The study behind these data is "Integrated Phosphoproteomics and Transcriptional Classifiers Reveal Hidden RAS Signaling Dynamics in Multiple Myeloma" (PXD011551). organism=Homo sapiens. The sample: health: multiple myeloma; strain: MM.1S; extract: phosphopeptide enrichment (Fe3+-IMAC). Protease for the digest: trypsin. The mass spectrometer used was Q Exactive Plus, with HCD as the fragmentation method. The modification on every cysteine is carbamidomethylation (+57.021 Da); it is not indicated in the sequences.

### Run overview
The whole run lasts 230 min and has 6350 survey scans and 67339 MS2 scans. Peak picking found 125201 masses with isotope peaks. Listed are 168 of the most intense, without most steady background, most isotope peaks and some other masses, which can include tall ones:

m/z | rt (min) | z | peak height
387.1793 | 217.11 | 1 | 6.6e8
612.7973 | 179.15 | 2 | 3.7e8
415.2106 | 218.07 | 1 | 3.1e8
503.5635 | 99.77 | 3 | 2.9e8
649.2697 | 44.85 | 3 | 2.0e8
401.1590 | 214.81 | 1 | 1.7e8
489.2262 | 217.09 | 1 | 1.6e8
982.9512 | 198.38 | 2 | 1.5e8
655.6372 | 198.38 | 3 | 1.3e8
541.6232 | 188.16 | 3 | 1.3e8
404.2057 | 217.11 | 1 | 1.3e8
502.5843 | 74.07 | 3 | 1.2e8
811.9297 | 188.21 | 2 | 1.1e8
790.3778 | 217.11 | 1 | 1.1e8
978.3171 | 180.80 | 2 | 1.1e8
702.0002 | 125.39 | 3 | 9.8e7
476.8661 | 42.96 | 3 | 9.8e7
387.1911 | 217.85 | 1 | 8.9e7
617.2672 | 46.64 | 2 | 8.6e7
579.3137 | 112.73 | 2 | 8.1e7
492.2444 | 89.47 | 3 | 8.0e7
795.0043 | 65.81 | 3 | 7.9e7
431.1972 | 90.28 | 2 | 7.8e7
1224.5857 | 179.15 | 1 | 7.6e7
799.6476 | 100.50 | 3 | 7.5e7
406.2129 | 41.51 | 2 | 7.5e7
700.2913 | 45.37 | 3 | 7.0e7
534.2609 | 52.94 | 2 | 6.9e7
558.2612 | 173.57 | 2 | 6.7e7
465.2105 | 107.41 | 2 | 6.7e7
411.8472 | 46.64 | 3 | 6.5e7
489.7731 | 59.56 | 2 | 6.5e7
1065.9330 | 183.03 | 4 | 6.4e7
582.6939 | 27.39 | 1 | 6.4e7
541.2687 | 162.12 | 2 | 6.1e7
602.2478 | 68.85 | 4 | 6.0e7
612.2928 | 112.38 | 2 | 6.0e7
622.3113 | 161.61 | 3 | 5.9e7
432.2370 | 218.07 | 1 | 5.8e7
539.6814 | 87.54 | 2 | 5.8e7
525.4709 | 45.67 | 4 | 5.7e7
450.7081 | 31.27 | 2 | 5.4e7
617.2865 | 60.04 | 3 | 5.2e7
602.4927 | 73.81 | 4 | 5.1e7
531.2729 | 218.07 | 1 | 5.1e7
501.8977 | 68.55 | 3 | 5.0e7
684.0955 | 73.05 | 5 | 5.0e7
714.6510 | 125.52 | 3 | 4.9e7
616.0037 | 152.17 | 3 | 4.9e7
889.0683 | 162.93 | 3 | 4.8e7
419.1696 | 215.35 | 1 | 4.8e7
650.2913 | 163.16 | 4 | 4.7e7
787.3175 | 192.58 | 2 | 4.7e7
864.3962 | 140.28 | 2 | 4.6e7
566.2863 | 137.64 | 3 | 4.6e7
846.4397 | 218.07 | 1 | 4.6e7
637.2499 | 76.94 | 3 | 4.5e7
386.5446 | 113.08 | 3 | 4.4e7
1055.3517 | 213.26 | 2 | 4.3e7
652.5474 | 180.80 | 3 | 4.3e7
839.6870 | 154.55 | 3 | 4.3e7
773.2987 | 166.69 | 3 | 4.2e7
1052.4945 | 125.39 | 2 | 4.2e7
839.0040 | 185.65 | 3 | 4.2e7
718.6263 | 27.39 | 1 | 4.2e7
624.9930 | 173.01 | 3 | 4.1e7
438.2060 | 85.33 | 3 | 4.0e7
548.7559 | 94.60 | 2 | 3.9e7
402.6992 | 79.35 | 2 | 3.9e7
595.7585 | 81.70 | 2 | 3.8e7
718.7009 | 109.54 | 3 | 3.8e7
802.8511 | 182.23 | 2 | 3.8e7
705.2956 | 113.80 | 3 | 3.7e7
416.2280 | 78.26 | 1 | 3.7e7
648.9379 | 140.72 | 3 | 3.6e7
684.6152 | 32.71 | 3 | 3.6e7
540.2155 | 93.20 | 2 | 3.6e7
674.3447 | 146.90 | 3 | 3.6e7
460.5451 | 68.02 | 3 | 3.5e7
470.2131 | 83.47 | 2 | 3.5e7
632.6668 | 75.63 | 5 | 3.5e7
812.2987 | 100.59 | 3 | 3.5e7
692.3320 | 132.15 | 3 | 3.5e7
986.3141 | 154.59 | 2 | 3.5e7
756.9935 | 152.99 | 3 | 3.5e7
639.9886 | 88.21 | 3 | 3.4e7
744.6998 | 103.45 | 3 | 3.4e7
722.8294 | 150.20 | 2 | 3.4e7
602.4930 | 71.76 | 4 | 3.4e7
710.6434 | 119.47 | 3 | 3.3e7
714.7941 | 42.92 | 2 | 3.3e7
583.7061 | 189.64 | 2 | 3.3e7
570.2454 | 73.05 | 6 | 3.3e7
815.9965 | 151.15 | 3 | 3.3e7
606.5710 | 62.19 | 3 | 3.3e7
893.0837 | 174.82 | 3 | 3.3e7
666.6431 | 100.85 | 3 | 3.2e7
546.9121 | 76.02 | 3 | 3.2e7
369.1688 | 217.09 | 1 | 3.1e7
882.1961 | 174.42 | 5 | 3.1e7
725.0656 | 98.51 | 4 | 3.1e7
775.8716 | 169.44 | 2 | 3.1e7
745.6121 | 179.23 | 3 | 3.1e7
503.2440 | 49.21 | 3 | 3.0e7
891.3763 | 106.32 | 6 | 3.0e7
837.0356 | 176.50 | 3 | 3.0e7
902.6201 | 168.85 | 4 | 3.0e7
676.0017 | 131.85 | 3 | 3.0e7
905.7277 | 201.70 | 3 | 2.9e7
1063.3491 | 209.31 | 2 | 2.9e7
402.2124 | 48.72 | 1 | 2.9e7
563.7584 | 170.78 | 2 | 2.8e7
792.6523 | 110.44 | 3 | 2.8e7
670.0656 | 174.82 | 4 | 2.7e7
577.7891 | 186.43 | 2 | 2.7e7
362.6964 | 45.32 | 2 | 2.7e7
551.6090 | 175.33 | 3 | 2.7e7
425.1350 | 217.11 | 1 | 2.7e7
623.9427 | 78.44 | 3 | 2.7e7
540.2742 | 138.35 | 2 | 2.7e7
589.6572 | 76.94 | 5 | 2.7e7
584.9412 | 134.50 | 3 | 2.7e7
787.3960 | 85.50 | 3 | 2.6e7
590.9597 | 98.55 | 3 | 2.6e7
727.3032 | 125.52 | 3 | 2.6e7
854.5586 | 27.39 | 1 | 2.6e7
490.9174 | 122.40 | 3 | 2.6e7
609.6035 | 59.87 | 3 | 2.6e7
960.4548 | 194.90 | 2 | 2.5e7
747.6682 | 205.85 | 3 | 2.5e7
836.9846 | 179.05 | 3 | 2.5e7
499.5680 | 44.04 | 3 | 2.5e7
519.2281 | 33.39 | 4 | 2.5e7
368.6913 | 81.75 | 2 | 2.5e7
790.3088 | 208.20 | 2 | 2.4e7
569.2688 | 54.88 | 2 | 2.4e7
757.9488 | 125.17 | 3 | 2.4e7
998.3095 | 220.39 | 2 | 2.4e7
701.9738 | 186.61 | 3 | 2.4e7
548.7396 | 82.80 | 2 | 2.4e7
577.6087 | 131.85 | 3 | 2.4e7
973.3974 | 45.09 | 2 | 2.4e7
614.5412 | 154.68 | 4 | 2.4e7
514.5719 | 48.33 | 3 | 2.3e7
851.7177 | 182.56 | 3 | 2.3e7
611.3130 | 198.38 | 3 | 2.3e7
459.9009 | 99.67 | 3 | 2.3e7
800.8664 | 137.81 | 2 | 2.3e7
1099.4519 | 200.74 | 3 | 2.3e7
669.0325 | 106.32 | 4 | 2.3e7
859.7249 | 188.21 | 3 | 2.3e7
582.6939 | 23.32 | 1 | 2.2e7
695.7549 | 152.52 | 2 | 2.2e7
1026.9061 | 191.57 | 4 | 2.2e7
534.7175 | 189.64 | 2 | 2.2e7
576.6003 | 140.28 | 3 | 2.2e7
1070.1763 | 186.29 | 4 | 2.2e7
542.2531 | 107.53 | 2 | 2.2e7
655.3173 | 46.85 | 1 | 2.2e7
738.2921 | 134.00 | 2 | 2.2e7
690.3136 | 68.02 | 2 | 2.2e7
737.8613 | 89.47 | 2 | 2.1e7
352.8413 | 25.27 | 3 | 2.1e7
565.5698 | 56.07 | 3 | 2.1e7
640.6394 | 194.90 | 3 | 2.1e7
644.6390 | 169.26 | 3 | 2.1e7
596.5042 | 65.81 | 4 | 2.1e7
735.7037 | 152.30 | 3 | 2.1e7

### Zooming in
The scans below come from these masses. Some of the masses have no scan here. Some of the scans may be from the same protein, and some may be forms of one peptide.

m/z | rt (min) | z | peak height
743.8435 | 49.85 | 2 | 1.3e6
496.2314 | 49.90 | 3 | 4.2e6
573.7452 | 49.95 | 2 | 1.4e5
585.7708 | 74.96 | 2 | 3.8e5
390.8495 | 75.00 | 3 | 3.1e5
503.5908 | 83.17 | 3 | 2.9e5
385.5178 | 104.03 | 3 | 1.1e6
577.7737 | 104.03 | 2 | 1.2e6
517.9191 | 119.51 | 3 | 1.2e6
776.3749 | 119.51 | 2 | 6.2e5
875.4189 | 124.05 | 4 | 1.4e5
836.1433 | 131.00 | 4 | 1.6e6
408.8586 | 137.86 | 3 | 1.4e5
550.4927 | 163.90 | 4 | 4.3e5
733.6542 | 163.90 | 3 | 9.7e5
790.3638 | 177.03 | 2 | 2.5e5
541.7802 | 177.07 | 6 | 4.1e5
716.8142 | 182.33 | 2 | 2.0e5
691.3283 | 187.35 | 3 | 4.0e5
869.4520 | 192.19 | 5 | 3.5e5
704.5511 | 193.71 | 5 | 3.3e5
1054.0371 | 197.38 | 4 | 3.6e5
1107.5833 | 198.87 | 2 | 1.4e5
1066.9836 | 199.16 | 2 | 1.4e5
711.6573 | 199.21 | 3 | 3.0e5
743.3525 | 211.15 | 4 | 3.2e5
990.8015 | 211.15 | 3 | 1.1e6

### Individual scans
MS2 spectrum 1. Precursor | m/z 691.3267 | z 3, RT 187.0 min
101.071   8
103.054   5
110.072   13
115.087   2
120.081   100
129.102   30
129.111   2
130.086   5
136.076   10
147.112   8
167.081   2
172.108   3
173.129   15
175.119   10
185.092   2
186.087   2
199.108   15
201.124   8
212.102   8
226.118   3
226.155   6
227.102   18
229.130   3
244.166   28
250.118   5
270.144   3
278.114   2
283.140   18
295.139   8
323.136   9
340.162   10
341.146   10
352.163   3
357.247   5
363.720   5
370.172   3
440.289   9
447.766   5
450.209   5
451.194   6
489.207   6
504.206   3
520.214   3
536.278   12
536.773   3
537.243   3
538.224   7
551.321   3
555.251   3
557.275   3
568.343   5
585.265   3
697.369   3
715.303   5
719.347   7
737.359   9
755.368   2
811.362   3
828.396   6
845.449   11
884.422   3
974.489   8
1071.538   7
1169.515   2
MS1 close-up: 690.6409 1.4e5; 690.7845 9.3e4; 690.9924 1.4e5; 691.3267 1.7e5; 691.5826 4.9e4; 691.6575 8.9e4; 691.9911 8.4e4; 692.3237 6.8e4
Matches:
  QGPGQSLSFPENYQT[+79.9663]LPK as its M+1 isotope - 0.99
Source protein: Pleckstrin homology domain-containing family A member 7 (PLEKHA7, Q6IQ23)
Annotation:
| m/z | ion |
|---|---|
| 147.112 | y1 |
| 244.166 | y2 |
| 357.247 | y3 |
| 1169.515 | y9 |
| 585.265 | y9++ |
| 186.087 | b2 |
| 283.140 | b3 |
| 340.162 | b4 |
| 555.251 | b6 |
| 755.368 | b8 |
| 129.102 | y1-H2O |
| 130.086 | y1-NH3 |
| 226.155 | y2-H2O |
| 440.289 | y4-H3PO4 |
| 568.343 | y5-H3PO4 |
| 845.449 | y7-H3PO4 |
| 974.489 | y8-H3PO4 |
| 1071.538 | y9-H3PO4 |
| 536.278 | y9-H3PO4++ |
| 323.136 | b4-NH3 |
| 450.209 | b5-H2O |
| 451.194 | b5-NH3 |
| 537.243 | b6-H2O |
| 538.224 | b6-NH3 |
| 737.359 | b8-H2O |
| 884.422 | b9-H2O |
| 101.071 | a1 |
| 173.129 | int SL-CO |
| 199.108 | int PE-CO |
| 201.124 | int SL |
| 212.102 | int GPG |
| 227.102 | int PE |
| 250.118 | int NY-CO |
| 278.114 | int NY |
| 341.146 | int PEN |
| 370.172 | int PGQS |
| 504.206 | int PENY |
| 520.214 | int QT[+79.9663]LP |
| 120.081 | immonium F |
| 136.076 | immonium Y |

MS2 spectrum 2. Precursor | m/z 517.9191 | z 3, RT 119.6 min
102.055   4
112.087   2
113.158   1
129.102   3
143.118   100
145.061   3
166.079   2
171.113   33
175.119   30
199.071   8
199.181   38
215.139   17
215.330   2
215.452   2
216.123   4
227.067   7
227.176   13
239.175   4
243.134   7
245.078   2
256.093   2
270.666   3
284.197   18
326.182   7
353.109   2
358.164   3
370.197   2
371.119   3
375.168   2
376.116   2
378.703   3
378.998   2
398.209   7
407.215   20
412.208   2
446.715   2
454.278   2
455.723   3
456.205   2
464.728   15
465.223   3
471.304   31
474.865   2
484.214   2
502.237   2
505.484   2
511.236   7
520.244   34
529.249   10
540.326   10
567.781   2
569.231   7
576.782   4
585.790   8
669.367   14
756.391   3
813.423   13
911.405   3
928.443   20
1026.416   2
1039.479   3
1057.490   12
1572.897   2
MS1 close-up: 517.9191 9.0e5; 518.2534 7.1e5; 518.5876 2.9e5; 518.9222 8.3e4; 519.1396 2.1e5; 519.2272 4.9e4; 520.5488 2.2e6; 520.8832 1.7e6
Matches:
  GILLEDGSES[+79.9663]PAKR - 0.99
Source protein: Retinoblastoma-like protein 2 (RBL2, Q08999)
Annotation:
| m/z | ion |
|---|---|
| 175.119 | y1 |
| 471.304 | y4 |
| 911.405 | y8 |
| 456.205 | y8++ |
| 171.113 | b2 |
| 284.197 | b3 |
| 454.278 | y4-NH3 |
| 540.326 | y5-H3PO4 |
| 270.666 | y5-H3PO4++ |
| 669.367 | y6-H3PO4 |
| 375.168 | y6-H2O++ |
| 378.703 | y7-H3PO4++ |
| 813.423 | y8-H3PO4 |
| 407.215 | y8-H3PO4++ |
| 928.443 | y9-H3PO4 |
| 464.728 | y9-H3PO4++ |
| 1057.490 | y10-H3PO4 |
| 529.249 | y10-H3PO4++ |
| 569.231 | y10-H2O++ |
| 585.790 | y11-H3PO4++ |
| 143.118 | a2 |
| 145.061 | int GS |
| 199.181 | int IL-CO |
| 215.139 | int LE-CO |
| 227.067 | int ED-H2O |
| 227.176 | int IL |
| 243.134 | int LE |
| 245.078 | int ED |
| 358.164 | int LED |
| 102.055 | immonium E |
| 112.087 | immonium R-NH3 |

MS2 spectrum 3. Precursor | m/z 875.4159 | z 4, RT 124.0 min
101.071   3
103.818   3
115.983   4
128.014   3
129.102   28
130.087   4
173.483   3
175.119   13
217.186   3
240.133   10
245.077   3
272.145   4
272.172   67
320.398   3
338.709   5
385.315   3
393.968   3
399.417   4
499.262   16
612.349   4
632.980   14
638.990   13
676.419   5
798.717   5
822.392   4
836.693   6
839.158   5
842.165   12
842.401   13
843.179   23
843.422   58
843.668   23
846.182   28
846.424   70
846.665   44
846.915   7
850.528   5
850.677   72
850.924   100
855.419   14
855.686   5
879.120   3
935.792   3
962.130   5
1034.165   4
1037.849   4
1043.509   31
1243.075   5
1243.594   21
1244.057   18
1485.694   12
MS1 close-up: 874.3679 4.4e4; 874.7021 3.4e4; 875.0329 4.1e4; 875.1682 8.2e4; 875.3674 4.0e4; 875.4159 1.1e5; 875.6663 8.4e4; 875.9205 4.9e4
Matches:
  RVQDLSAGGQGSLTDSGPERRPEGPGAQAPSS[+79.9663]PR as its M+1 isotope - 0.45
Source protein: Alpha-taxilin (TXLNA, P40222), if the peptide is right
Annotation:
| m/z | ion |
|---|---|
| 175.119 | y1 |
| 272.172 | y2 |
| 499.262 | b4 |
| 612.349 | b5 |
| 855.419 | b18-NH3++ |
| 850.677 | precursor-H3PO4++++ |
| 101.071 | immonium Q |
| 850.924 | precursor-H3PO4++++ isotope |

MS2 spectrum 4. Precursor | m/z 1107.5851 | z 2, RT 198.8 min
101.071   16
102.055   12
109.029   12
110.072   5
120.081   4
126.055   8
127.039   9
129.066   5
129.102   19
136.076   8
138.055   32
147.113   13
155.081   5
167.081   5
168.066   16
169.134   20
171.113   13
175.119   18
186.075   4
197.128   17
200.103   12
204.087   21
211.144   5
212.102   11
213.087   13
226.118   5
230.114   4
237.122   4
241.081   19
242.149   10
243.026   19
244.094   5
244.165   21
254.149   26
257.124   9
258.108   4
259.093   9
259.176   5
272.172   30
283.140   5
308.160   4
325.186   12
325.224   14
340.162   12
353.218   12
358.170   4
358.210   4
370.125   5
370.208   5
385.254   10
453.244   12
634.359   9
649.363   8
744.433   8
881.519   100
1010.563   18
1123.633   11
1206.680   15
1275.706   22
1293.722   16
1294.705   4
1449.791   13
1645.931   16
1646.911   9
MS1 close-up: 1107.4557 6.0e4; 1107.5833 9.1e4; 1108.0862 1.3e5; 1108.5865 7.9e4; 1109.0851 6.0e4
Matches:
  LGAQTPVGVST[+79.9663]LEPGQTLLPR - 0.80
  LGAQTPVGVS[+79.9663]TLEPGQTLLPR - 0.15
Source protein: FERM, ARHGEF and pleckstrin domain-containing protein 2 (FARP2, O94887)
Annotation under the best match:
| m/z | ion |
|---|---|
| 175.119 | y1 |
| 272.172 | y2 |
| 385.254 | y3 |
| 881.519 | y8 |
| 1010.563 | y9 |
| 171.113 | b2 |
| 242.149 | b3 |
| 370.208 | b4 |
| 1206.680 | y11-H3PO4 |
| 1293.722 | y12-H3PO4 |
| 1645.931 | y16-H3PO4 |
| 453.244 | b5-H2O |
| 649.363 | b7-H2O |
| 254.149 | int PVG |
| 257.124 | int GAQ |
| 283.140 | int PGQ |
| 353.218 | int PVGV |
| 358.170 | int GAQT |
| 101.071 | immonium Q |
| 102.055 | immonium E |

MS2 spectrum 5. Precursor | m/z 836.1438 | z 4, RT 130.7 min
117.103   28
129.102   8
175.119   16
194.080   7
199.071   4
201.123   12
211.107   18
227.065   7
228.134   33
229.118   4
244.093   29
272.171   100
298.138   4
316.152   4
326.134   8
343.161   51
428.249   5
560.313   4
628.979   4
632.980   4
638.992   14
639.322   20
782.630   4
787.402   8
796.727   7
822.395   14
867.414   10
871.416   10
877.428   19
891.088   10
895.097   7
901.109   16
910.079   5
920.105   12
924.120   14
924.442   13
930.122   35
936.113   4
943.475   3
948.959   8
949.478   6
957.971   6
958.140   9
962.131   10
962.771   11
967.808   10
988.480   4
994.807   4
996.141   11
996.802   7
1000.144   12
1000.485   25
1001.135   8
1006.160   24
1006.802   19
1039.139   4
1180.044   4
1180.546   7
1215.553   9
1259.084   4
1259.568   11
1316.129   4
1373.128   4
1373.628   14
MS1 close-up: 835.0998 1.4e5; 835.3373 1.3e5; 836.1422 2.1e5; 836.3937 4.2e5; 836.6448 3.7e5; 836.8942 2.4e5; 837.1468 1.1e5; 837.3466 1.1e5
Matches:
  VQDLSAGGQGSLTDSGPERRPEGPGAQAPSS[+79.9663]PR - 0.80
  VQDLSAGGQGSLTDSGPERRPEGPGAQAPS[+79.9663]SPR - 0.10
Source protein: Alpha-taxilin (TXLNA, P40222)
Annotation under the best match:
| m/z | ion |
|---|---|
| 175.119 | y1 |
| 272.171 | y2 |
| 891.088 | y26+++ |
| 910.079 | y27+++ |
| 962.771 | y29+++ |
| 228.134 | b2 |
| 343.161 | b3 |
| 949.478 | y10-H3PO4 |
| 957.971 | y19-H3PO4++ |
| 211.107 | b2-NH3 |
| 326.134 | b3-NH3 |
| 1316.129 | b27-NH3++ |
| 298.138 | int DLS-H2O |
| 316.152 | int DLS |

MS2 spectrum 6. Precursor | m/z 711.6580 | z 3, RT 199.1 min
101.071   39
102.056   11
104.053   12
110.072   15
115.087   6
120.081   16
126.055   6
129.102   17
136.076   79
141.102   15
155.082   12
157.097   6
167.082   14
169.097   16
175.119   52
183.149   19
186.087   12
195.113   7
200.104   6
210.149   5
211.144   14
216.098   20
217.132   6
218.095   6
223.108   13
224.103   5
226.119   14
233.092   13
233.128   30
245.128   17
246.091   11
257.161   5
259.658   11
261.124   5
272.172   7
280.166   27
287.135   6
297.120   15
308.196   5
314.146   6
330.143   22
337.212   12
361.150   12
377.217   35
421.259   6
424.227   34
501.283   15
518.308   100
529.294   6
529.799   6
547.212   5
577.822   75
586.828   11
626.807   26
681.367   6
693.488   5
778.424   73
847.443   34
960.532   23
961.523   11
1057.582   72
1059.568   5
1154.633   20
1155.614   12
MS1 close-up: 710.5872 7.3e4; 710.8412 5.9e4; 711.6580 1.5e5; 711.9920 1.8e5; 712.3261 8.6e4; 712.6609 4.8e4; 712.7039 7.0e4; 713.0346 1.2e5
Matches:
  YSQANMDAPPLS[+79.9663]PYPFVR - 0.99
Source protein: Retinoblastoma-like protein 2 (RBL2, Q08999)
Annotation:
| m/z | ion |
|---|---|
| 175.119 | y1 |
| 421.259 | y3 |
| 518.308 | y4 |
| 259.658 | y4++ |
| 681.367 | y5 |
| 778.424 | y6 |
| 626.807 | y10++ |
| 257.161 | y2-NH3 |
| 501.283 | y4-NH3 |
| 847.443 | y7-H3PO4 |
| 424.227 | y7-H3PO4++ |
| 960.532 | y8-H3PO4 |
| 1057.582 | y9-H3PO4 |
| 529.294 | y9-H3PO4++ |
| 1154.633 | y10-H3PO4 |
| 577.822 | y10-H3PO4++ |
| 233.092 | b2-H2O |
| 361.150 | b3-H2O |
| 547.212 | b5-NH3 |
| 223.108 | a2 |
| 141.102 | int AP-CO |
| 169.097 | int AP |
| 183.149 | int PL-CO |
| 186.087 | int AN |
| 195.113 | int PP |
| 200.104 | int QA |
| 211.144 | int PL |
| 216.098 | int SQ |
| 217.132 | int PF-CO |
| 218.095 | int NM-CO |
| 233.128 | int PY-CO |
| 245.128 | int PF |
| 246.091 | int NM |
| 261.124 | int PY |
| 287.135 | int SQA |
| 308.196 | int PPL |
| 314.146 | int QAN |
| 101.071 | immonium Q |
| 104.053 | immonium M |
| 120.081 | immonium F |
| 136.076 | immonium Y |
| 529.799 | y9-H3PO4++ isotope |

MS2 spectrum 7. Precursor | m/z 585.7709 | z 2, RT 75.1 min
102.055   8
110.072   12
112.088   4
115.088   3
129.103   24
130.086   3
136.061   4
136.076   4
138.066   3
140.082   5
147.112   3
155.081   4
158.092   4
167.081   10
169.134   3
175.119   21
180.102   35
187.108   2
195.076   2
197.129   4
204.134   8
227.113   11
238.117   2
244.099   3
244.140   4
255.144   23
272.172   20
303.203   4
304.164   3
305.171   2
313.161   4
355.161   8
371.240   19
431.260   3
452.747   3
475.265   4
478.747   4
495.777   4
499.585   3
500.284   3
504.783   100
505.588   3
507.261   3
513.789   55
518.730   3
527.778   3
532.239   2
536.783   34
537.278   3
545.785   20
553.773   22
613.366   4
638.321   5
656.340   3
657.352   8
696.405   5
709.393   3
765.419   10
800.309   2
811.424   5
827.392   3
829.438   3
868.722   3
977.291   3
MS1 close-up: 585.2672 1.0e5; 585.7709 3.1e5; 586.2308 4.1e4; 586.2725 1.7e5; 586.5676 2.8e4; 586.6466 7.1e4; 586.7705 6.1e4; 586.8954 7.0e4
Matches:
  SRS[+79.9663]M[+15.9949]LEVPR - 0.99
Source protein: Pleckstrin homology domain-containing family A member 7 (PLEKHA7, Q6IQ23)
Annotation:
| m/z | ion |
|---|---|
| 175.119 | y1 |
| 272.172 | y2 |
| 371.240 | y3 |
| 500.284 | y4 |
| 613.366 | y5 |
| 244.140 | b2 |
| 800.309 | b6 |
| 158.092 | y1-NH3 |
| 255.144 | y2-NH3 |
| 696.405 | y6-CH4SO |
| 227.113 | b2-NH3 |
| 313.161 | b3-H3PO4 |
| 536.783 | precursor-H3PO4++ |
| 553.773 | precursor-CH4SO++ |
| 102.055 | immonium E |
| 112.088 | immonium R-NH3 |

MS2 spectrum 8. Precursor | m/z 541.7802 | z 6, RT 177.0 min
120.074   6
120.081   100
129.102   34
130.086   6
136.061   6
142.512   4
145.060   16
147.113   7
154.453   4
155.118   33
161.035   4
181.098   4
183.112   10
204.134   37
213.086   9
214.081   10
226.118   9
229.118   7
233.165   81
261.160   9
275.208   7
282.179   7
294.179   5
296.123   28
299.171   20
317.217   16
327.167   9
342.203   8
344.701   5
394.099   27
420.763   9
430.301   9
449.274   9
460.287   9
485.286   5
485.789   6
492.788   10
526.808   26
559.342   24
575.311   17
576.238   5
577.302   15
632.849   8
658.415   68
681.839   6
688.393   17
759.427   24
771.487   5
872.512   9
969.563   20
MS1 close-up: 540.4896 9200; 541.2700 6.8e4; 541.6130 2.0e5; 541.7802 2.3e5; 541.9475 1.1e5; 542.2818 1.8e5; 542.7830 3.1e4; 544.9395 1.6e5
Matches: no reliable match

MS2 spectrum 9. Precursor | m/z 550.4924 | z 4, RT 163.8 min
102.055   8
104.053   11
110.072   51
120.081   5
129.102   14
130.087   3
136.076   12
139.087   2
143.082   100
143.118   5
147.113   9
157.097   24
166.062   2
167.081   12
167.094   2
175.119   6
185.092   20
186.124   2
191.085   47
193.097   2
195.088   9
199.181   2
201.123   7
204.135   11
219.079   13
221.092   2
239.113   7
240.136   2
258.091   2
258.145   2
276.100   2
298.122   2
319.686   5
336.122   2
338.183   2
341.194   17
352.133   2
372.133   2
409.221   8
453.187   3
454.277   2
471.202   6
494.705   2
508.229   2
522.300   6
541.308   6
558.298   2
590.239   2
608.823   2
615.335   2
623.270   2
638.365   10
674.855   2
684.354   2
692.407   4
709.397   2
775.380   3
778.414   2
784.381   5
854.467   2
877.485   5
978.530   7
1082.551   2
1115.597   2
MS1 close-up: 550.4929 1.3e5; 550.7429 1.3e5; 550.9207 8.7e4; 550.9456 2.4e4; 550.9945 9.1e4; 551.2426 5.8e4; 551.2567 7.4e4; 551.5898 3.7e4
Matches:
  SMPSMGYMTHTVS[+79.9663]APSLHGK - 0.95
  SMPSMGYMTHT[+79.9663]VSAPSLHGK - 0.05
Source protein: Pleckstrin homology domain-containing family A member 7 (PLEKHA7, Q6IQ23)
Annotation under the best match:
| m/z | ion |
|---|---|
| 147.113 | y1 |
| 204.135 | y2 |
| 341.194 | y3 |
| 454.277 | y4 |
| 541.308 | y5 |
| 638.365 | y6 |
| 319.686 | y6++ |
| 709.397 | y7 |
| 219.079 | b2 |
| 129.102 | y1-H2O |
| 130.087 | y1-NH3 |
| 186.124 | y2-H2O |
| 778.414 | y8-H3PO4 |
| 877.485 | y9-H3PO4 |
| 978.530 | y10-H3PO4 |
| 1115.597 | y11-H3PO4 |
| 558.298 | y11-H3PO4++ |
| 608.823 | y12-H3PO4++ |
| 784.381 | y15-H3PO4++ |
| 298.122 | b3-H2O |
| 191.085 | a2 |
| 157.097 | int PS-CO |
| 167.081 | int PS-H2O |
| 167.094 | int HG-CO |
| 185.092 | int PS |
| 193.097 | int GY-CO |
| 195.088 | int HG |
| 201.123 | int TV |
| 221.092 | int GY |
| 239.113 | int TH |
| 258.091 | int SMG-H2O |
| 276.100 | int SMG |
| 338.183 | int HTV |
| 352.133 | int MGY |
| 471.202 | int MTHT |
| 104.053 | immonium M |
| 110.072 | immonium H |
| 136.076 | immonium Y |

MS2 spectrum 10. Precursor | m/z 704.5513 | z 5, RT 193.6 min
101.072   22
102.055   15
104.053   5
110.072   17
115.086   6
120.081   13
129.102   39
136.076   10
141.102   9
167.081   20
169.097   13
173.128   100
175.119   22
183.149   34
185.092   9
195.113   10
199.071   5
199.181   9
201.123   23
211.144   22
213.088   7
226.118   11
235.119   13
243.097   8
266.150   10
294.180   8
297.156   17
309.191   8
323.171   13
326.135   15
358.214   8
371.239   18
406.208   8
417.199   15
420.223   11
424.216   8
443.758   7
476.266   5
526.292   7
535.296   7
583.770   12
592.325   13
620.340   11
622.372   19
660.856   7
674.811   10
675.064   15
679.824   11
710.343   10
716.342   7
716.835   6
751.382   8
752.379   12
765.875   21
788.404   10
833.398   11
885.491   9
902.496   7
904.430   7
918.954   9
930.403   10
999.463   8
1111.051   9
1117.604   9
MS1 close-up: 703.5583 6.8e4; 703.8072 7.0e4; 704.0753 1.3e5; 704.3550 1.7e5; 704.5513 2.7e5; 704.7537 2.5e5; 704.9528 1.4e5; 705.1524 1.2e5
Matches: no reliable match

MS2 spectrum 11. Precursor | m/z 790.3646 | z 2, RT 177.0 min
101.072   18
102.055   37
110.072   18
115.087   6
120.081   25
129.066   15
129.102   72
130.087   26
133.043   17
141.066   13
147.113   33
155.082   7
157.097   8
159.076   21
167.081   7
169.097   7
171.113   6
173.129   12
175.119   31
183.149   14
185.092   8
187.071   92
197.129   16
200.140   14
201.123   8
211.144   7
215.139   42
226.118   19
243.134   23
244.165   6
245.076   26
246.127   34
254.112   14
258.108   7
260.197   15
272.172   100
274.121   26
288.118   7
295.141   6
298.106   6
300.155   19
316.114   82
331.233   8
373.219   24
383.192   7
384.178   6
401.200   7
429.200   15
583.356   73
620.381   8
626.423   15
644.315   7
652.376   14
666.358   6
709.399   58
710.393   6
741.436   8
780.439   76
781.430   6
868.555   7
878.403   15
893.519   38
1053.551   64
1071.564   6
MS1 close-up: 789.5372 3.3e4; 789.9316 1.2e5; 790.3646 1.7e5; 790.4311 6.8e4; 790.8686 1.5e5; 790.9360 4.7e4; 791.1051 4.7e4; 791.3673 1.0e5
Matches:
  ADEICIAGS[+79.9663]PLTPR - 0.99
Source protein: Retinoblastoma-like protein 2 (RBL2, Q08999)
Annotation:
| m/z | ion |
|---|---|
| 175.119 | y1 |
| 272.172 | y2 |
| 373.219 | y3 |
| 583.356 | y5 |
| 187.071 | b2 |
| 316.114 | b3 |
| 429.200 | b4 |
| 652.376 | y6-H3PO4 |
| 709.399 | y7-H3PO4 |
| 780.439 | y8-H3PO4 |
| 893.519 | y9-H3PO4 |
| 1053.551 | y10-H3PO4 |
| 298.106 | b3-H2O |
| 159.076 | a2 |
| 288.118 | a3 |
| 401.200 | a4 |
| 101.072 | int AG-CO |
| 129.066 | int AG |
| 183.149 | int PL-CO |
| 197.129 | int LT-H2O |
| 211.144 | int PL |
| 215.139 | int LT |
| 243.134 | int EI |
| 245.076 | int DE |
| 246.127 | int IC-CO |
| 274.121 | int IC |
| 102.055 | immonium E |
| 133.043 | immonium C(cam) |

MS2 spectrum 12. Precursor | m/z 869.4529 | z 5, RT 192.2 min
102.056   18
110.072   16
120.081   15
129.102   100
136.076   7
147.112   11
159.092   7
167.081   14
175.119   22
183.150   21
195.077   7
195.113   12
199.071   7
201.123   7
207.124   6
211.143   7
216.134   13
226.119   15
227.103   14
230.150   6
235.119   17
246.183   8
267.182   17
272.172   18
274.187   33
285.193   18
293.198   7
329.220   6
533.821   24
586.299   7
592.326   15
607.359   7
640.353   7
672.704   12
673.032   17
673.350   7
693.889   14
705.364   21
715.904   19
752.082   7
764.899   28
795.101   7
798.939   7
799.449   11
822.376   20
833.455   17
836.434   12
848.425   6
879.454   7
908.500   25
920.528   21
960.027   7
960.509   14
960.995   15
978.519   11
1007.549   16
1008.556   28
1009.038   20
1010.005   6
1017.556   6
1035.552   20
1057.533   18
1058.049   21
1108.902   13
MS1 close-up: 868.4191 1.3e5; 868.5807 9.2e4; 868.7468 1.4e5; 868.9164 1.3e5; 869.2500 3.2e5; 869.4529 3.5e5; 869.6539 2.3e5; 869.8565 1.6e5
Matches:
  KTVPLFPHPPVPSLSTSESKPPPQPS[+79.9663]PPTS[+79.9663]PVRTPLEVR as its M+2 isotope - 0.35
  KTVPLFPHPPVPSLSTSES[+79.9663]KPPPQPSPPTS[+79.9663]PVRTPLEVR as its M+2 isotope - 0.10
  KTVPLFPHPPVPSLSTS[+79.9663]ESKPPPQPSPPTS[+79.9663]PVRTPLEVR as its M+2 isotope - 0.10
  KTVPLFPHPPVPS[+79.9663]LSTSESKPPPQPSPPTS[+79.9663]PVRTPLEVR as its M+2 isotope - 0.05
Source protein: Pleckstrin homology domain-containing family A member 7 (PLEKHA7, Q6IQ23), if the peptide is right
Annotation under the best match:
| m/z | ion |
|---|---|
| 175.119 | y1 |
| 274.187 | y2 |
| 533.821 | y9++ |
| 764.899 | y13++ |
| 230.150 | b2 |
| 329.220 | b3 |
| 920.528 | b8 |
| 607.359 | b11++ |
| 715.904 | y13-H3PO4++ |
| 1057.533 | y19-H3PO4++ |
| 592.326 | int PLFPH |
| 102.056 | immonium E |
| 110.072 | immonium H |
| 120.081 | immonium F |

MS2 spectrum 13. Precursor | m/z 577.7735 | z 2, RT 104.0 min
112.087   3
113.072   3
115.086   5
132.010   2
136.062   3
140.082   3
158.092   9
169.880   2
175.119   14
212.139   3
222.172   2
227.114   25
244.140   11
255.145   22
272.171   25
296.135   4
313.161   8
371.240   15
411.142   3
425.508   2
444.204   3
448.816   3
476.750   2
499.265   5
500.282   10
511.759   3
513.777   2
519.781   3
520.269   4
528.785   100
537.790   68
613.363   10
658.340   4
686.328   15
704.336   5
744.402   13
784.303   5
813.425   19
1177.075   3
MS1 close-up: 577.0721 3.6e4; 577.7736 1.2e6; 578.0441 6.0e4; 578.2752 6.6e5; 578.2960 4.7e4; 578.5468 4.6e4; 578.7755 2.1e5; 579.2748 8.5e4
Compared with scan 7, the neutral mass is about 15.99 Da lighter. The peaks in common include scan 7's b2, y1, y2, y3, y4 and y5. Moved by the same mass: scan 7's b6 to 784.303.
Matches:
  SRS[+79.9663]MLEVPR - 0.99
Source protein: Pleckstrin homology domain-containing family A member 7 (PLEKHA7, Q6IQ23)
Annotation:
| m/z | ion |
|---|---|
| 175.119 | y1 |
| 272.171 | y2 |
| 371.240 | y3 |
| 500.282 | y4 |
| 613.363 | y5 |
| 744.402 | y6 |
| 244.140 | b2 |
| 411.142 | b3 |
| 784.303 | b6 |
| 158.092 | y1-NH3 |
| 255.145 | y2-NH3 |
| 813.425 | y7-H3PO4 |
| 227.114 | b2-NH3 |
| 313.161 | b3-H3PO4 |
| 444.204 | b4-H3PO4 |
| 686.328 | b6-H3PO4 |
| 528.785 | precursor-H3PO4++ |
| 112.087 | immonium R-NH3 |

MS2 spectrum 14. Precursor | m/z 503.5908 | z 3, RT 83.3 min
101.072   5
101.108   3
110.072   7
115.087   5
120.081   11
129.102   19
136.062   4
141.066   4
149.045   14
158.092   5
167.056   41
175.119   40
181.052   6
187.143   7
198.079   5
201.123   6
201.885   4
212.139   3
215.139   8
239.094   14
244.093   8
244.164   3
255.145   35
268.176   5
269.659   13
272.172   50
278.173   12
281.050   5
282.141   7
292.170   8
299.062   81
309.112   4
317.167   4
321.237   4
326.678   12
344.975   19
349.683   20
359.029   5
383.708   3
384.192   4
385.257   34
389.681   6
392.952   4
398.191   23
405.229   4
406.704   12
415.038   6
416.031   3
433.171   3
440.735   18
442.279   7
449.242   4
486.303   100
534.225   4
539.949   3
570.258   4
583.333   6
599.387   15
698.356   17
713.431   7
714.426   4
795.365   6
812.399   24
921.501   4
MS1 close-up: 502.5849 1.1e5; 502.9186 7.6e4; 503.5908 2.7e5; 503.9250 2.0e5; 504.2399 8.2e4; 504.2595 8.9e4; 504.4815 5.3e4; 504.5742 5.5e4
Matches:
  KRSAS[+79.9663]ADNLTLPR - 0.65
  KRS[+79.9663]ASADNLTLPR - 0.35
Source protein: Cyclin-Y (CCNY, Q8ND76)
Annotation under the best match:
| m/z | ion |
|---|---|
| 175.119 | y1 |
| 272.172 | y2 |
| 385.257 | y3 |
| 486.303 | y4 |
| 599.387 | y5 |
| 713.431 | y6 |
| 158.092 | y1-NH3 |
| 255.145 | y2-NH3 |
| 268.176 | b2-NH3 |
| 583.333 | b6-H3PO4 |
| 292.170 | b6-H3PO4++ |
| 698.356 | b7-H3PO4 |
| 349.683 | b7-H3PO4++ |
| 812.399 | b8-H3PO4 |
| 406.704 | b8-H3PO4++ |
| 101.108 | a1 |
| 187.143 | int LT-CO |
| 215.139 | int LT |

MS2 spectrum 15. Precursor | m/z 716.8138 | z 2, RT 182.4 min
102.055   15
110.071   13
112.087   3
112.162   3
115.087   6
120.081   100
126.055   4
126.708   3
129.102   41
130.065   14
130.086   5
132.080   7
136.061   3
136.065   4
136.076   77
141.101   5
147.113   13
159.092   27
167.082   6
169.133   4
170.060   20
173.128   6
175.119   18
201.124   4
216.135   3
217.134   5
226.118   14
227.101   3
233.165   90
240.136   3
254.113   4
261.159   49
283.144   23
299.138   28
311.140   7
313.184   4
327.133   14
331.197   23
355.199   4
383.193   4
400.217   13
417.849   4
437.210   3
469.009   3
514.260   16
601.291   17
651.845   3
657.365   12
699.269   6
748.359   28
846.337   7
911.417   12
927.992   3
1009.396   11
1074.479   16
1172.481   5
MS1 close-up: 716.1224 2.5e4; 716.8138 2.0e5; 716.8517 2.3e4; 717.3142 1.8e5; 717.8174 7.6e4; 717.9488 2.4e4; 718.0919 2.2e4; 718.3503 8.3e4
Matches:
  IFYYFSNS[+79.9663]PSK - 0.98
Source protein: Retinoblastoma-like protein 2 (RBL2, Q08999)
Annotation:
| m/z | ion |
|---|---|
| 147.113 | y1 |
| 331.197 | y3 |
| 699.269 | y6 |
| 846.337 | y7 |
| 1009.396 | y8 |
| 261.159 | b2 |
| 129.102 | y1-H2O |
| 130.086 | y1-NH3 |
| 216.135 | y2-H2O |
| 313.184 | y3-H2O |
| 400.217 | y4-H3PO4 |
| 514.260 | y5-H3PO4 |
| 601.291 | y6-H3PO4 |
| 748.359 | y7-H3PO4 |
| 911.417 | y8-H3PO4 |
| 1074.479 | y9-H3PO4 |
| 233.165 | a2 |
| 283.144 | int FY-CO |
| 299.138 | int YY-CO |
| 311.140 | int FY |
| 327.133 | int YY |
| 120.081 | immonium F |
| 136.076 | immonium Y |

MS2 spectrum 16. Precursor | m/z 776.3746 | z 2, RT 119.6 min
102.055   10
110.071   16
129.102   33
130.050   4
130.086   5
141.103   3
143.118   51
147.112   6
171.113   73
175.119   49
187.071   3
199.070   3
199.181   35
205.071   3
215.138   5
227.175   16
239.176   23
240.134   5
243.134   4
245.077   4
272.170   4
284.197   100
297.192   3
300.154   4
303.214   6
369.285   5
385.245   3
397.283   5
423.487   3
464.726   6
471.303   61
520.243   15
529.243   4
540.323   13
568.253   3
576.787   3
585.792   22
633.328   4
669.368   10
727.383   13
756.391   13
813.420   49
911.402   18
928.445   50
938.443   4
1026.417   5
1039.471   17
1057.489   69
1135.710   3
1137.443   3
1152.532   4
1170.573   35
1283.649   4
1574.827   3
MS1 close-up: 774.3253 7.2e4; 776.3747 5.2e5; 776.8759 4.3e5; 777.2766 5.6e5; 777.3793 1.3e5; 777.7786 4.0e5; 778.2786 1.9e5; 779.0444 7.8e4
The same neutral mass as scan 2, in a different charge state and at about the same time. The peaks in common include scan 2's b2, b3, y1, y4 and y8.
Matches:
  GILLEDGSES[+79.9663]PAKR - 0.99
Source protein: Retinoblastoma-like protein 2 (RBL2, Q08999)
Annotation:
| m/z | ion |
|---|---|
| 175.119 | y1 |
| 303.214 | y2 |
| 471.303 | y4 |
| 911.402 | y8 |
| 1026.417 | y9 |
| 171.113 | b2 |
| 284.197 | b3 |
| 397.283 | b4 |
| 540.323 | y5-H3PO4 |
| 669.368 | y6-H3PO4 |
| 813.420 | y8-H3PO4 |
| 928.445 | y9-H3PO4 |
| 464.726 | y9-H3PO4++ |
| 1057.489 | y10-H3PO4 |
| 529.243 | y10-H3PO4++ |
| 1170.573 | y11-H3PO4 |
| 585.792 | y11-H3PO4++ |
| 1283.649 | y12-H3PO4 |
| 143.118 | a2 |
| 369.285 | a4 |
| 727.383 | precursor-H3PO4++ |
| 199.181 | int IL-CO |
| 215.138 | int LE-CO |
| 227.175 | int IL |
| 243.134 | int LE |
| 245.077 | int ED |
| 297.192 | int PAK |
| 102.055 | immonium E |

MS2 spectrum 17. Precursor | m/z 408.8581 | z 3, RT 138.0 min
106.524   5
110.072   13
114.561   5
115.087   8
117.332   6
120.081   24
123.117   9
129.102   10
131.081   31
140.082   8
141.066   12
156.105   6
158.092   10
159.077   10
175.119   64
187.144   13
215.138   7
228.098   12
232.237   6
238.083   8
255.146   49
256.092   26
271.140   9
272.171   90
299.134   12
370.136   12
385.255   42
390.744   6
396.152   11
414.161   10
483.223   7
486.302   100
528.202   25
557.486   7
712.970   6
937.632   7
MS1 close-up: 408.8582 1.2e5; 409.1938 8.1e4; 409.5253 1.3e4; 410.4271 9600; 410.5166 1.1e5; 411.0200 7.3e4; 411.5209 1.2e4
Matches:
  SAS[+79.9663]ADNLTLPR - 0.65
  S[+79.9663]ASADNLTLPR - 0.30
Source protein: Cyclin-Y (CCNY, Q8ND76)
Annotation under the best match:
| m/z | ion |
|---|---|
| 175.119 | y1 |
| 272.171 | y2 |
| 385.255 | y3 |
| 486.302 | y4 |
| 159.077 | b2 |
| 158.092 | y1-NH3 |
| 255.146 | y2-NH3 |
| 141.066 | b2-H2O |
| 228.098 | b3-H3PO4 |
| 299.134 | b4-H3PO4 |
| 414.161 | b5-H3PO4 |
| 528.202 | b6-H3PO4 |
| 131.081 | a2 |
| 187.144 | int LT-CO |
| 215.138 | int LT |

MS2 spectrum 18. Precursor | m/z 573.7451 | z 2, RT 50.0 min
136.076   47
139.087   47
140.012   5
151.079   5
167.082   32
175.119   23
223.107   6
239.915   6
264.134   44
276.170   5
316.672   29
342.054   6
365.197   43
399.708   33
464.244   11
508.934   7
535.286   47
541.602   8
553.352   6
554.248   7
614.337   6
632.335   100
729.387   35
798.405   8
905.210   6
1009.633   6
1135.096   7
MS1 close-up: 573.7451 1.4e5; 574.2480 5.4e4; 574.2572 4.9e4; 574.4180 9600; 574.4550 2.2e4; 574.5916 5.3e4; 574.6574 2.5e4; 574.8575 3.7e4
Matches:
  YSS[+79.9663]PPASTTR - 0.98
Source protein: Retinoblastoma-like protein 2 (RBL2, Q08999)
Annotation:
| m/z | ion |
|---|---|
| 175.119 | y1 |
| 276.170 | y2 |
| 464.244 | y4 |
| 535.286 | y5 |
| 632.335 | y6 |
| 316.672 | y6++ |
| 729.387 | y7 |
| 365.197 | y7++ |
| 798.405 | y8-H3PO4 |
| 399.708 | y8-H3PO4++ |
| 223.107 | a2 |
| 136.076 | immonium Y |

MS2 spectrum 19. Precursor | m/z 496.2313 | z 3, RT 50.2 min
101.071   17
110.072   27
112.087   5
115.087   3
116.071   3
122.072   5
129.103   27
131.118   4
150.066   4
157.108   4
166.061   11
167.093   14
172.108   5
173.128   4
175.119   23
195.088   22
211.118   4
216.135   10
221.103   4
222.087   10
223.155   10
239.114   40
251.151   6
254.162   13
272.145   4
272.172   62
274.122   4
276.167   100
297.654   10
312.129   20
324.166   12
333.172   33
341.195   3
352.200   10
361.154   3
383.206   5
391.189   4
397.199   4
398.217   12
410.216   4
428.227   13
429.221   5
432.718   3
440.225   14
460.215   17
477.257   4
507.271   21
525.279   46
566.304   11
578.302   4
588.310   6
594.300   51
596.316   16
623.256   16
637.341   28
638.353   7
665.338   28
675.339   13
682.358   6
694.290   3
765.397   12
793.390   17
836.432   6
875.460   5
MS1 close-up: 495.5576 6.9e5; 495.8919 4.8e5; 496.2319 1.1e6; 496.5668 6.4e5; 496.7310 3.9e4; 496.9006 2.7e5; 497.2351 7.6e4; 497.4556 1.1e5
Matches:
  RPEGPGAQAPSS[+79.9663]PR - 0.90
  RPEGPGAQAPS[+79.9663]SPR - 0.05
Source protein: Alpha-taxilin (TXLNA, P40222)
Annotation under the best match:
| m/z | ion |
|---|---|
| 175.119 | y1 |
| 272.172 | y2 |
| 623.256 | y5 |
| 312.129 | y5++ |
| 694.290 | y6 |
| 254.162 | b2 |
| 383.206 | b3 |
| 440.225 | b4 |
| 594.300 | b6 |
| 297.654 | b6++ |
| 665.338 | b7 |
| 333.172 | b7++ |
| 793.390 | b8 |
| 397.199 | b8++ |
| 432.718 | b9++ |
| 157.108 | y1-H2O |
| 341.195 | y3-H3PO4 |
| 428.227 | y4-H3PO4 |
| 525.279 | y5-H3PO4 |
| 596.316 | y6-H3PO4 |
| 324.166 | b7-H2O++ |
| 566.304 | a6 |
| 637.341 | a7 |
| 765.397 | a8 |
| 101.071 | immonium Q |
| 112.087 | immonium R-NH3 |

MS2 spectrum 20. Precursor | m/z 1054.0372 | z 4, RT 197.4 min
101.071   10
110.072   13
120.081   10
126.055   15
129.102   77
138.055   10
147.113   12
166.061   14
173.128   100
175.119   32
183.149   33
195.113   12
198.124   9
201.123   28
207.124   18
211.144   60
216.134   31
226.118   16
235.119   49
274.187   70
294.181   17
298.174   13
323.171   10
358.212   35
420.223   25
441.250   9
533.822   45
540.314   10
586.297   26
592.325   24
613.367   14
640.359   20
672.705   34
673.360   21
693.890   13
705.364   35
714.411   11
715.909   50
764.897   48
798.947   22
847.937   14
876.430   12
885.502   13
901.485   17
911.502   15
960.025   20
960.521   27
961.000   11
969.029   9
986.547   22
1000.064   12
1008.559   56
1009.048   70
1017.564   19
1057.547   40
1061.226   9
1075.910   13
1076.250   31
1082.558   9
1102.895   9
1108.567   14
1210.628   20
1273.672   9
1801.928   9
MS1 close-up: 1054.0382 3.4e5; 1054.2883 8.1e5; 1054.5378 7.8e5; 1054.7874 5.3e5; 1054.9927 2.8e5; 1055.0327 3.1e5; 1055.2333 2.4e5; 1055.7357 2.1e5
Matches:
  TVPLFPHPPVPSLSTSESKPPPQPS[+79.9663]PPTS[+79.9663]PVRTPLEVR - 0.55
  TVPLFPHPPVPSLSTSESKPPPQPS[+79.9663]PPT[+79.9663]SPVRTPLEVR - 0.05
  TVPLFPHPPVPS[+79.9663]LSTSESKPPPQPSPPTS[+79.9663]PVRTPLEVR - 0.05
  TVPLFPHPPVPSLSTSES[+79.9663]KPPPQPSPPTS[+79.9663]PVRTPLEVR - 0.05
Source protein: Pleckstrin homology domain-containing family A member 7 (PLEKHA7, Q6IQ23), if the peptide is right
Annotation under the best match:
| m/z | ion |
|---|---|
| 175.119 | y1 |
| 274.187 | y2 |
| 613.367 | y5 |
| 714.411 | y6 |
| 533.822 | y9++ |
| 764.897 | y13++ |
| 201.123 | b2 |
| 298.174 | b3 |
| 986.547 | b9 |
| 715.909 | y13-H3PO4++ |
| 847.937 | y15-H3PO4++ |
| 1057.547 | y19-H3PO4++ |
| 540.314 | b5-H2O |
| 173.128 | a2 |
| 294.181 | int PPV |
| 323.171 | int PPQ |
| 358.212 | int PLF |
| 420.223 | int PPPQ |
| 592.325 | int PLFPH |
| 101.071 | immonium Q |
| 110.072 | immonium H |
| 120.081 | immonium F |

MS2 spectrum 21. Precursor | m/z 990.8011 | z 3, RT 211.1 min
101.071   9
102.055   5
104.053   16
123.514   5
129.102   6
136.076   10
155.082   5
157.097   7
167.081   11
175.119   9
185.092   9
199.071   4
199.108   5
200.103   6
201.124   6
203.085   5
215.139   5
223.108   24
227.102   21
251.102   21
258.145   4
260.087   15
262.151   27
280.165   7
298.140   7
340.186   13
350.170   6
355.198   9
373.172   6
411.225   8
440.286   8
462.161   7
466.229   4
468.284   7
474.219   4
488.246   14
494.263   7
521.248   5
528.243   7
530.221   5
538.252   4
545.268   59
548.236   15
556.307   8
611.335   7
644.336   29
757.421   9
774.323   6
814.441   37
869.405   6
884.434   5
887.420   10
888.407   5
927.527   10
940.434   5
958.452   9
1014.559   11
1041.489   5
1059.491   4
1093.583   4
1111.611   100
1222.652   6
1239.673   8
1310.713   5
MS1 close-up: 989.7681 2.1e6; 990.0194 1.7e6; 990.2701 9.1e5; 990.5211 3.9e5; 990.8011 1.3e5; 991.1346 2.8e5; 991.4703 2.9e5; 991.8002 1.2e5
Matches:
  SYVS[+79.9663]EPELATLSGDMAQPSLGLVGPESR - 0.85
  SYVSEPELATLS[+79.9663]GDMAQPSLGLVGPESR - 0.10
Source protein: Pleckstrin homology domain-containing family A member 7 (PLEKHA7, Q6IQ23)
Annotation under the best match:
| m/z | ion |
|---|---|
| 175.119 | y1 |
| 262.151 | y2 |
| 488.246 | y4 |
| 545.268 | y5 |
| 644.336 | y6 |
| 757.421 | y7 |
| 814.441 | y8 |
| 927.527 | y9 |
| 1014.559 | y10 |
| 1111.611 | y11 |
| 556.307 | y11++ |
| 1239.673 | y12 |
| 1310.713 | y13 |
| 251.102 | b2 |
| 350.170 | b3 |
| 528.243 | y5-NH3 |
| 1222.652 | y12-NH3 |
| 611.335 | y12-H2O++ |
| 548.236 | b5-H3PO4 |
| 774.323 | b7-H3PO4 |
| 887.420 | b8-H3PO4 |
| 958.452 | b9-H3PO4 |
| 1059.491 | b10-H3PO4 |
| 223.108 | a2 |
| 129.102 | int VG-CO |
| 155.082 | int GP |
| 157.097 | int VG |
| 167.081 | int PS-H2O |
| 185.092 | int PS |
| 199.108 | int EP-CO |
| 200.103 | int AQ |
| 201.124 | int LS |
| 203.085 | int MA |
| 215.139 | int TL |
| 227.102 | int EP |
| 258.145 | int LSG |
| 260.087 | int SGD |
| 340.186 | int PEL |
| 355.198 | int PSLG |
| 373.172 | int LSGD |
| 411.225 | int PELA |
| 468.284 | int PSLGL |
| 101.071 | immonium Q |
| 102.055 | immonium E |
| 104.053 | immonium M |
| 136.076 | immonium Y |

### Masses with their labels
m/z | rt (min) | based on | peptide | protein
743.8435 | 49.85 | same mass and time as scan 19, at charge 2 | RPEGPGAQAPSS[+79.9663]PR (site uncertain) | TXLNA
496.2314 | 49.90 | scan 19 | RPEGPGAQAPSS[+79.9663]PR (site uncertain) | TXLNA
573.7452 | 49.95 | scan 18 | YSS[+79.9663]PPASTTR | RBL2
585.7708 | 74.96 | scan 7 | SRS[+79.9663]M[+15.9949]LEVPR | PLEKHA7
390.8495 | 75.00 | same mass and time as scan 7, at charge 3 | SRS[+79.9663]M[+15.9949]LEVPR | PLEKHA7
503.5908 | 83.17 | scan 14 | KRSAS[+79.9663]ADNLTLPR (site uncertain) | CCNY
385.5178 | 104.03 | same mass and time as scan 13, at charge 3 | SRS[+79.9663]MLEVPR | PLEKHA7
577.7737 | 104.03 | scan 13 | SRS[+79.9663]MLEVPR | PLEKHA7
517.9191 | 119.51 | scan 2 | GILLEDGSES[+79.9663]PAKR | RBL2
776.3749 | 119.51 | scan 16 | GILLEDGSES[+79.9663]PAKR | RBL2
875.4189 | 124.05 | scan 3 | RVQDLSAGGQGSLTDSGPERRPEGPGAQAPSS[+79.9663]PR as its M+1 isotope (only a guess) | TXLNA, if the peptide is right
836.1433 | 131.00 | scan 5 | VQDLSAGGQGSLTDSGPERRPEGPGAQAPSS[+79.9663]PR (site uncertain) | TXLNA
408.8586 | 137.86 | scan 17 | SAS[+79.9663]ADNLTLPR (site uncertain) | CCNY
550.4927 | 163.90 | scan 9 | SMPSMGYMTHTVS[+79.9663]APSLHGK (site uncertain) | PLEKHA7
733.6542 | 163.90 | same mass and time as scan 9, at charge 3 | SMPSMGYMTHTVS[+79.9663]APSLHGK (site uncertain) | PLEKHA7
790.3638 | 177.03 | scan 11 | ADEICIAGS[+79.9663]PLTPR | RBL2
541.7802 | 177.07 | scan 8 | no label | -
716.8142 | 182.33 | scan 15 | IFYYFSNS[+79.9663]PSK | RBL2
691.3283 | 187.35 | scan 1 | QGPGQSLSFPENYQT[+79.9663]LPK as its M+1 isotope | PLEKHA7
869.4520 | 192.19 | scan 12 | KTVPLFPHPPVPSLSTSESKPPPQPS[+79.9663]PPTS[+79.9663]PVRTPLEVR as its M+2 isotope (only a guess) | PLEKHA7, if the peptide is right
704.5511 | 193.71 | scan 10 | no label | -
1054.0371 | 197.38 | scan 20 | TVPLFPHPPVPSLSTSESKPPPQPS[+79.9663]PPTS[+79.9663]PVRTPLEVR (uncertain) | PLEKHA7, if the peptide is right
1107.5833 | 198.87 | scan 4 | LGAQTPVGVST[+79.9663]LEPGQTLLPR (site uncertain) | FARP2
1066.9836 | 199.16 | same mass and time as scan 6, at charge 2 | YSQANMDAPPLS[+79.9663]PYPFVR | RBL2
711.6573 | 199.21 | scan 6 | YSQANMDAPPLS[+79.9663]PYPFVR | RBL2
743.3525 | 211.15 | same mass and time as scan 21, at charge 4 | SYVS[+79.9663]EPELATLSGDMAQPSLGLVGPESR (site uncertain) | PLEKHA7
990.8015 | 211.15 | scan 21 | SYVS[+79.9663]EPELATLSGDMAQPSLGLVGPESR (site uncertain) | PLEKHA7

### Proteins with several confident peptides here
- Scans 1, 7, 9, 13 and 21: 4 peptides of Pleckstrin homology domain-containing family A member 7 (PLEKHA7, Q6IQ23). These scans cover residues 458-475, 554-562, 631-650 and 983-1010 of its 1121 residues. Scans 12 and 20 may belong here too.
- Scans 2, 6, 11, 15, 16 and 18: 5 peptides of Retinoblastoma-like protein 2 (RBL2, Q08999). These scans cover residues 631-644, 670-679, 1024-1041, 1073-1083 and 1103-1116 of its 1139 residues.
- Scans 5 and 19: 2 peptides of Alpha-taxilin (TXLNA, P40222). These scans cover residues 485-517 of its 546 residues. Scan 3 may belong here too.
- Scans 14 and 17: 2 peptides of Cyclin-Y (CCNY, Q8ND76). These scans cover residues 322-334 of its 341 residues.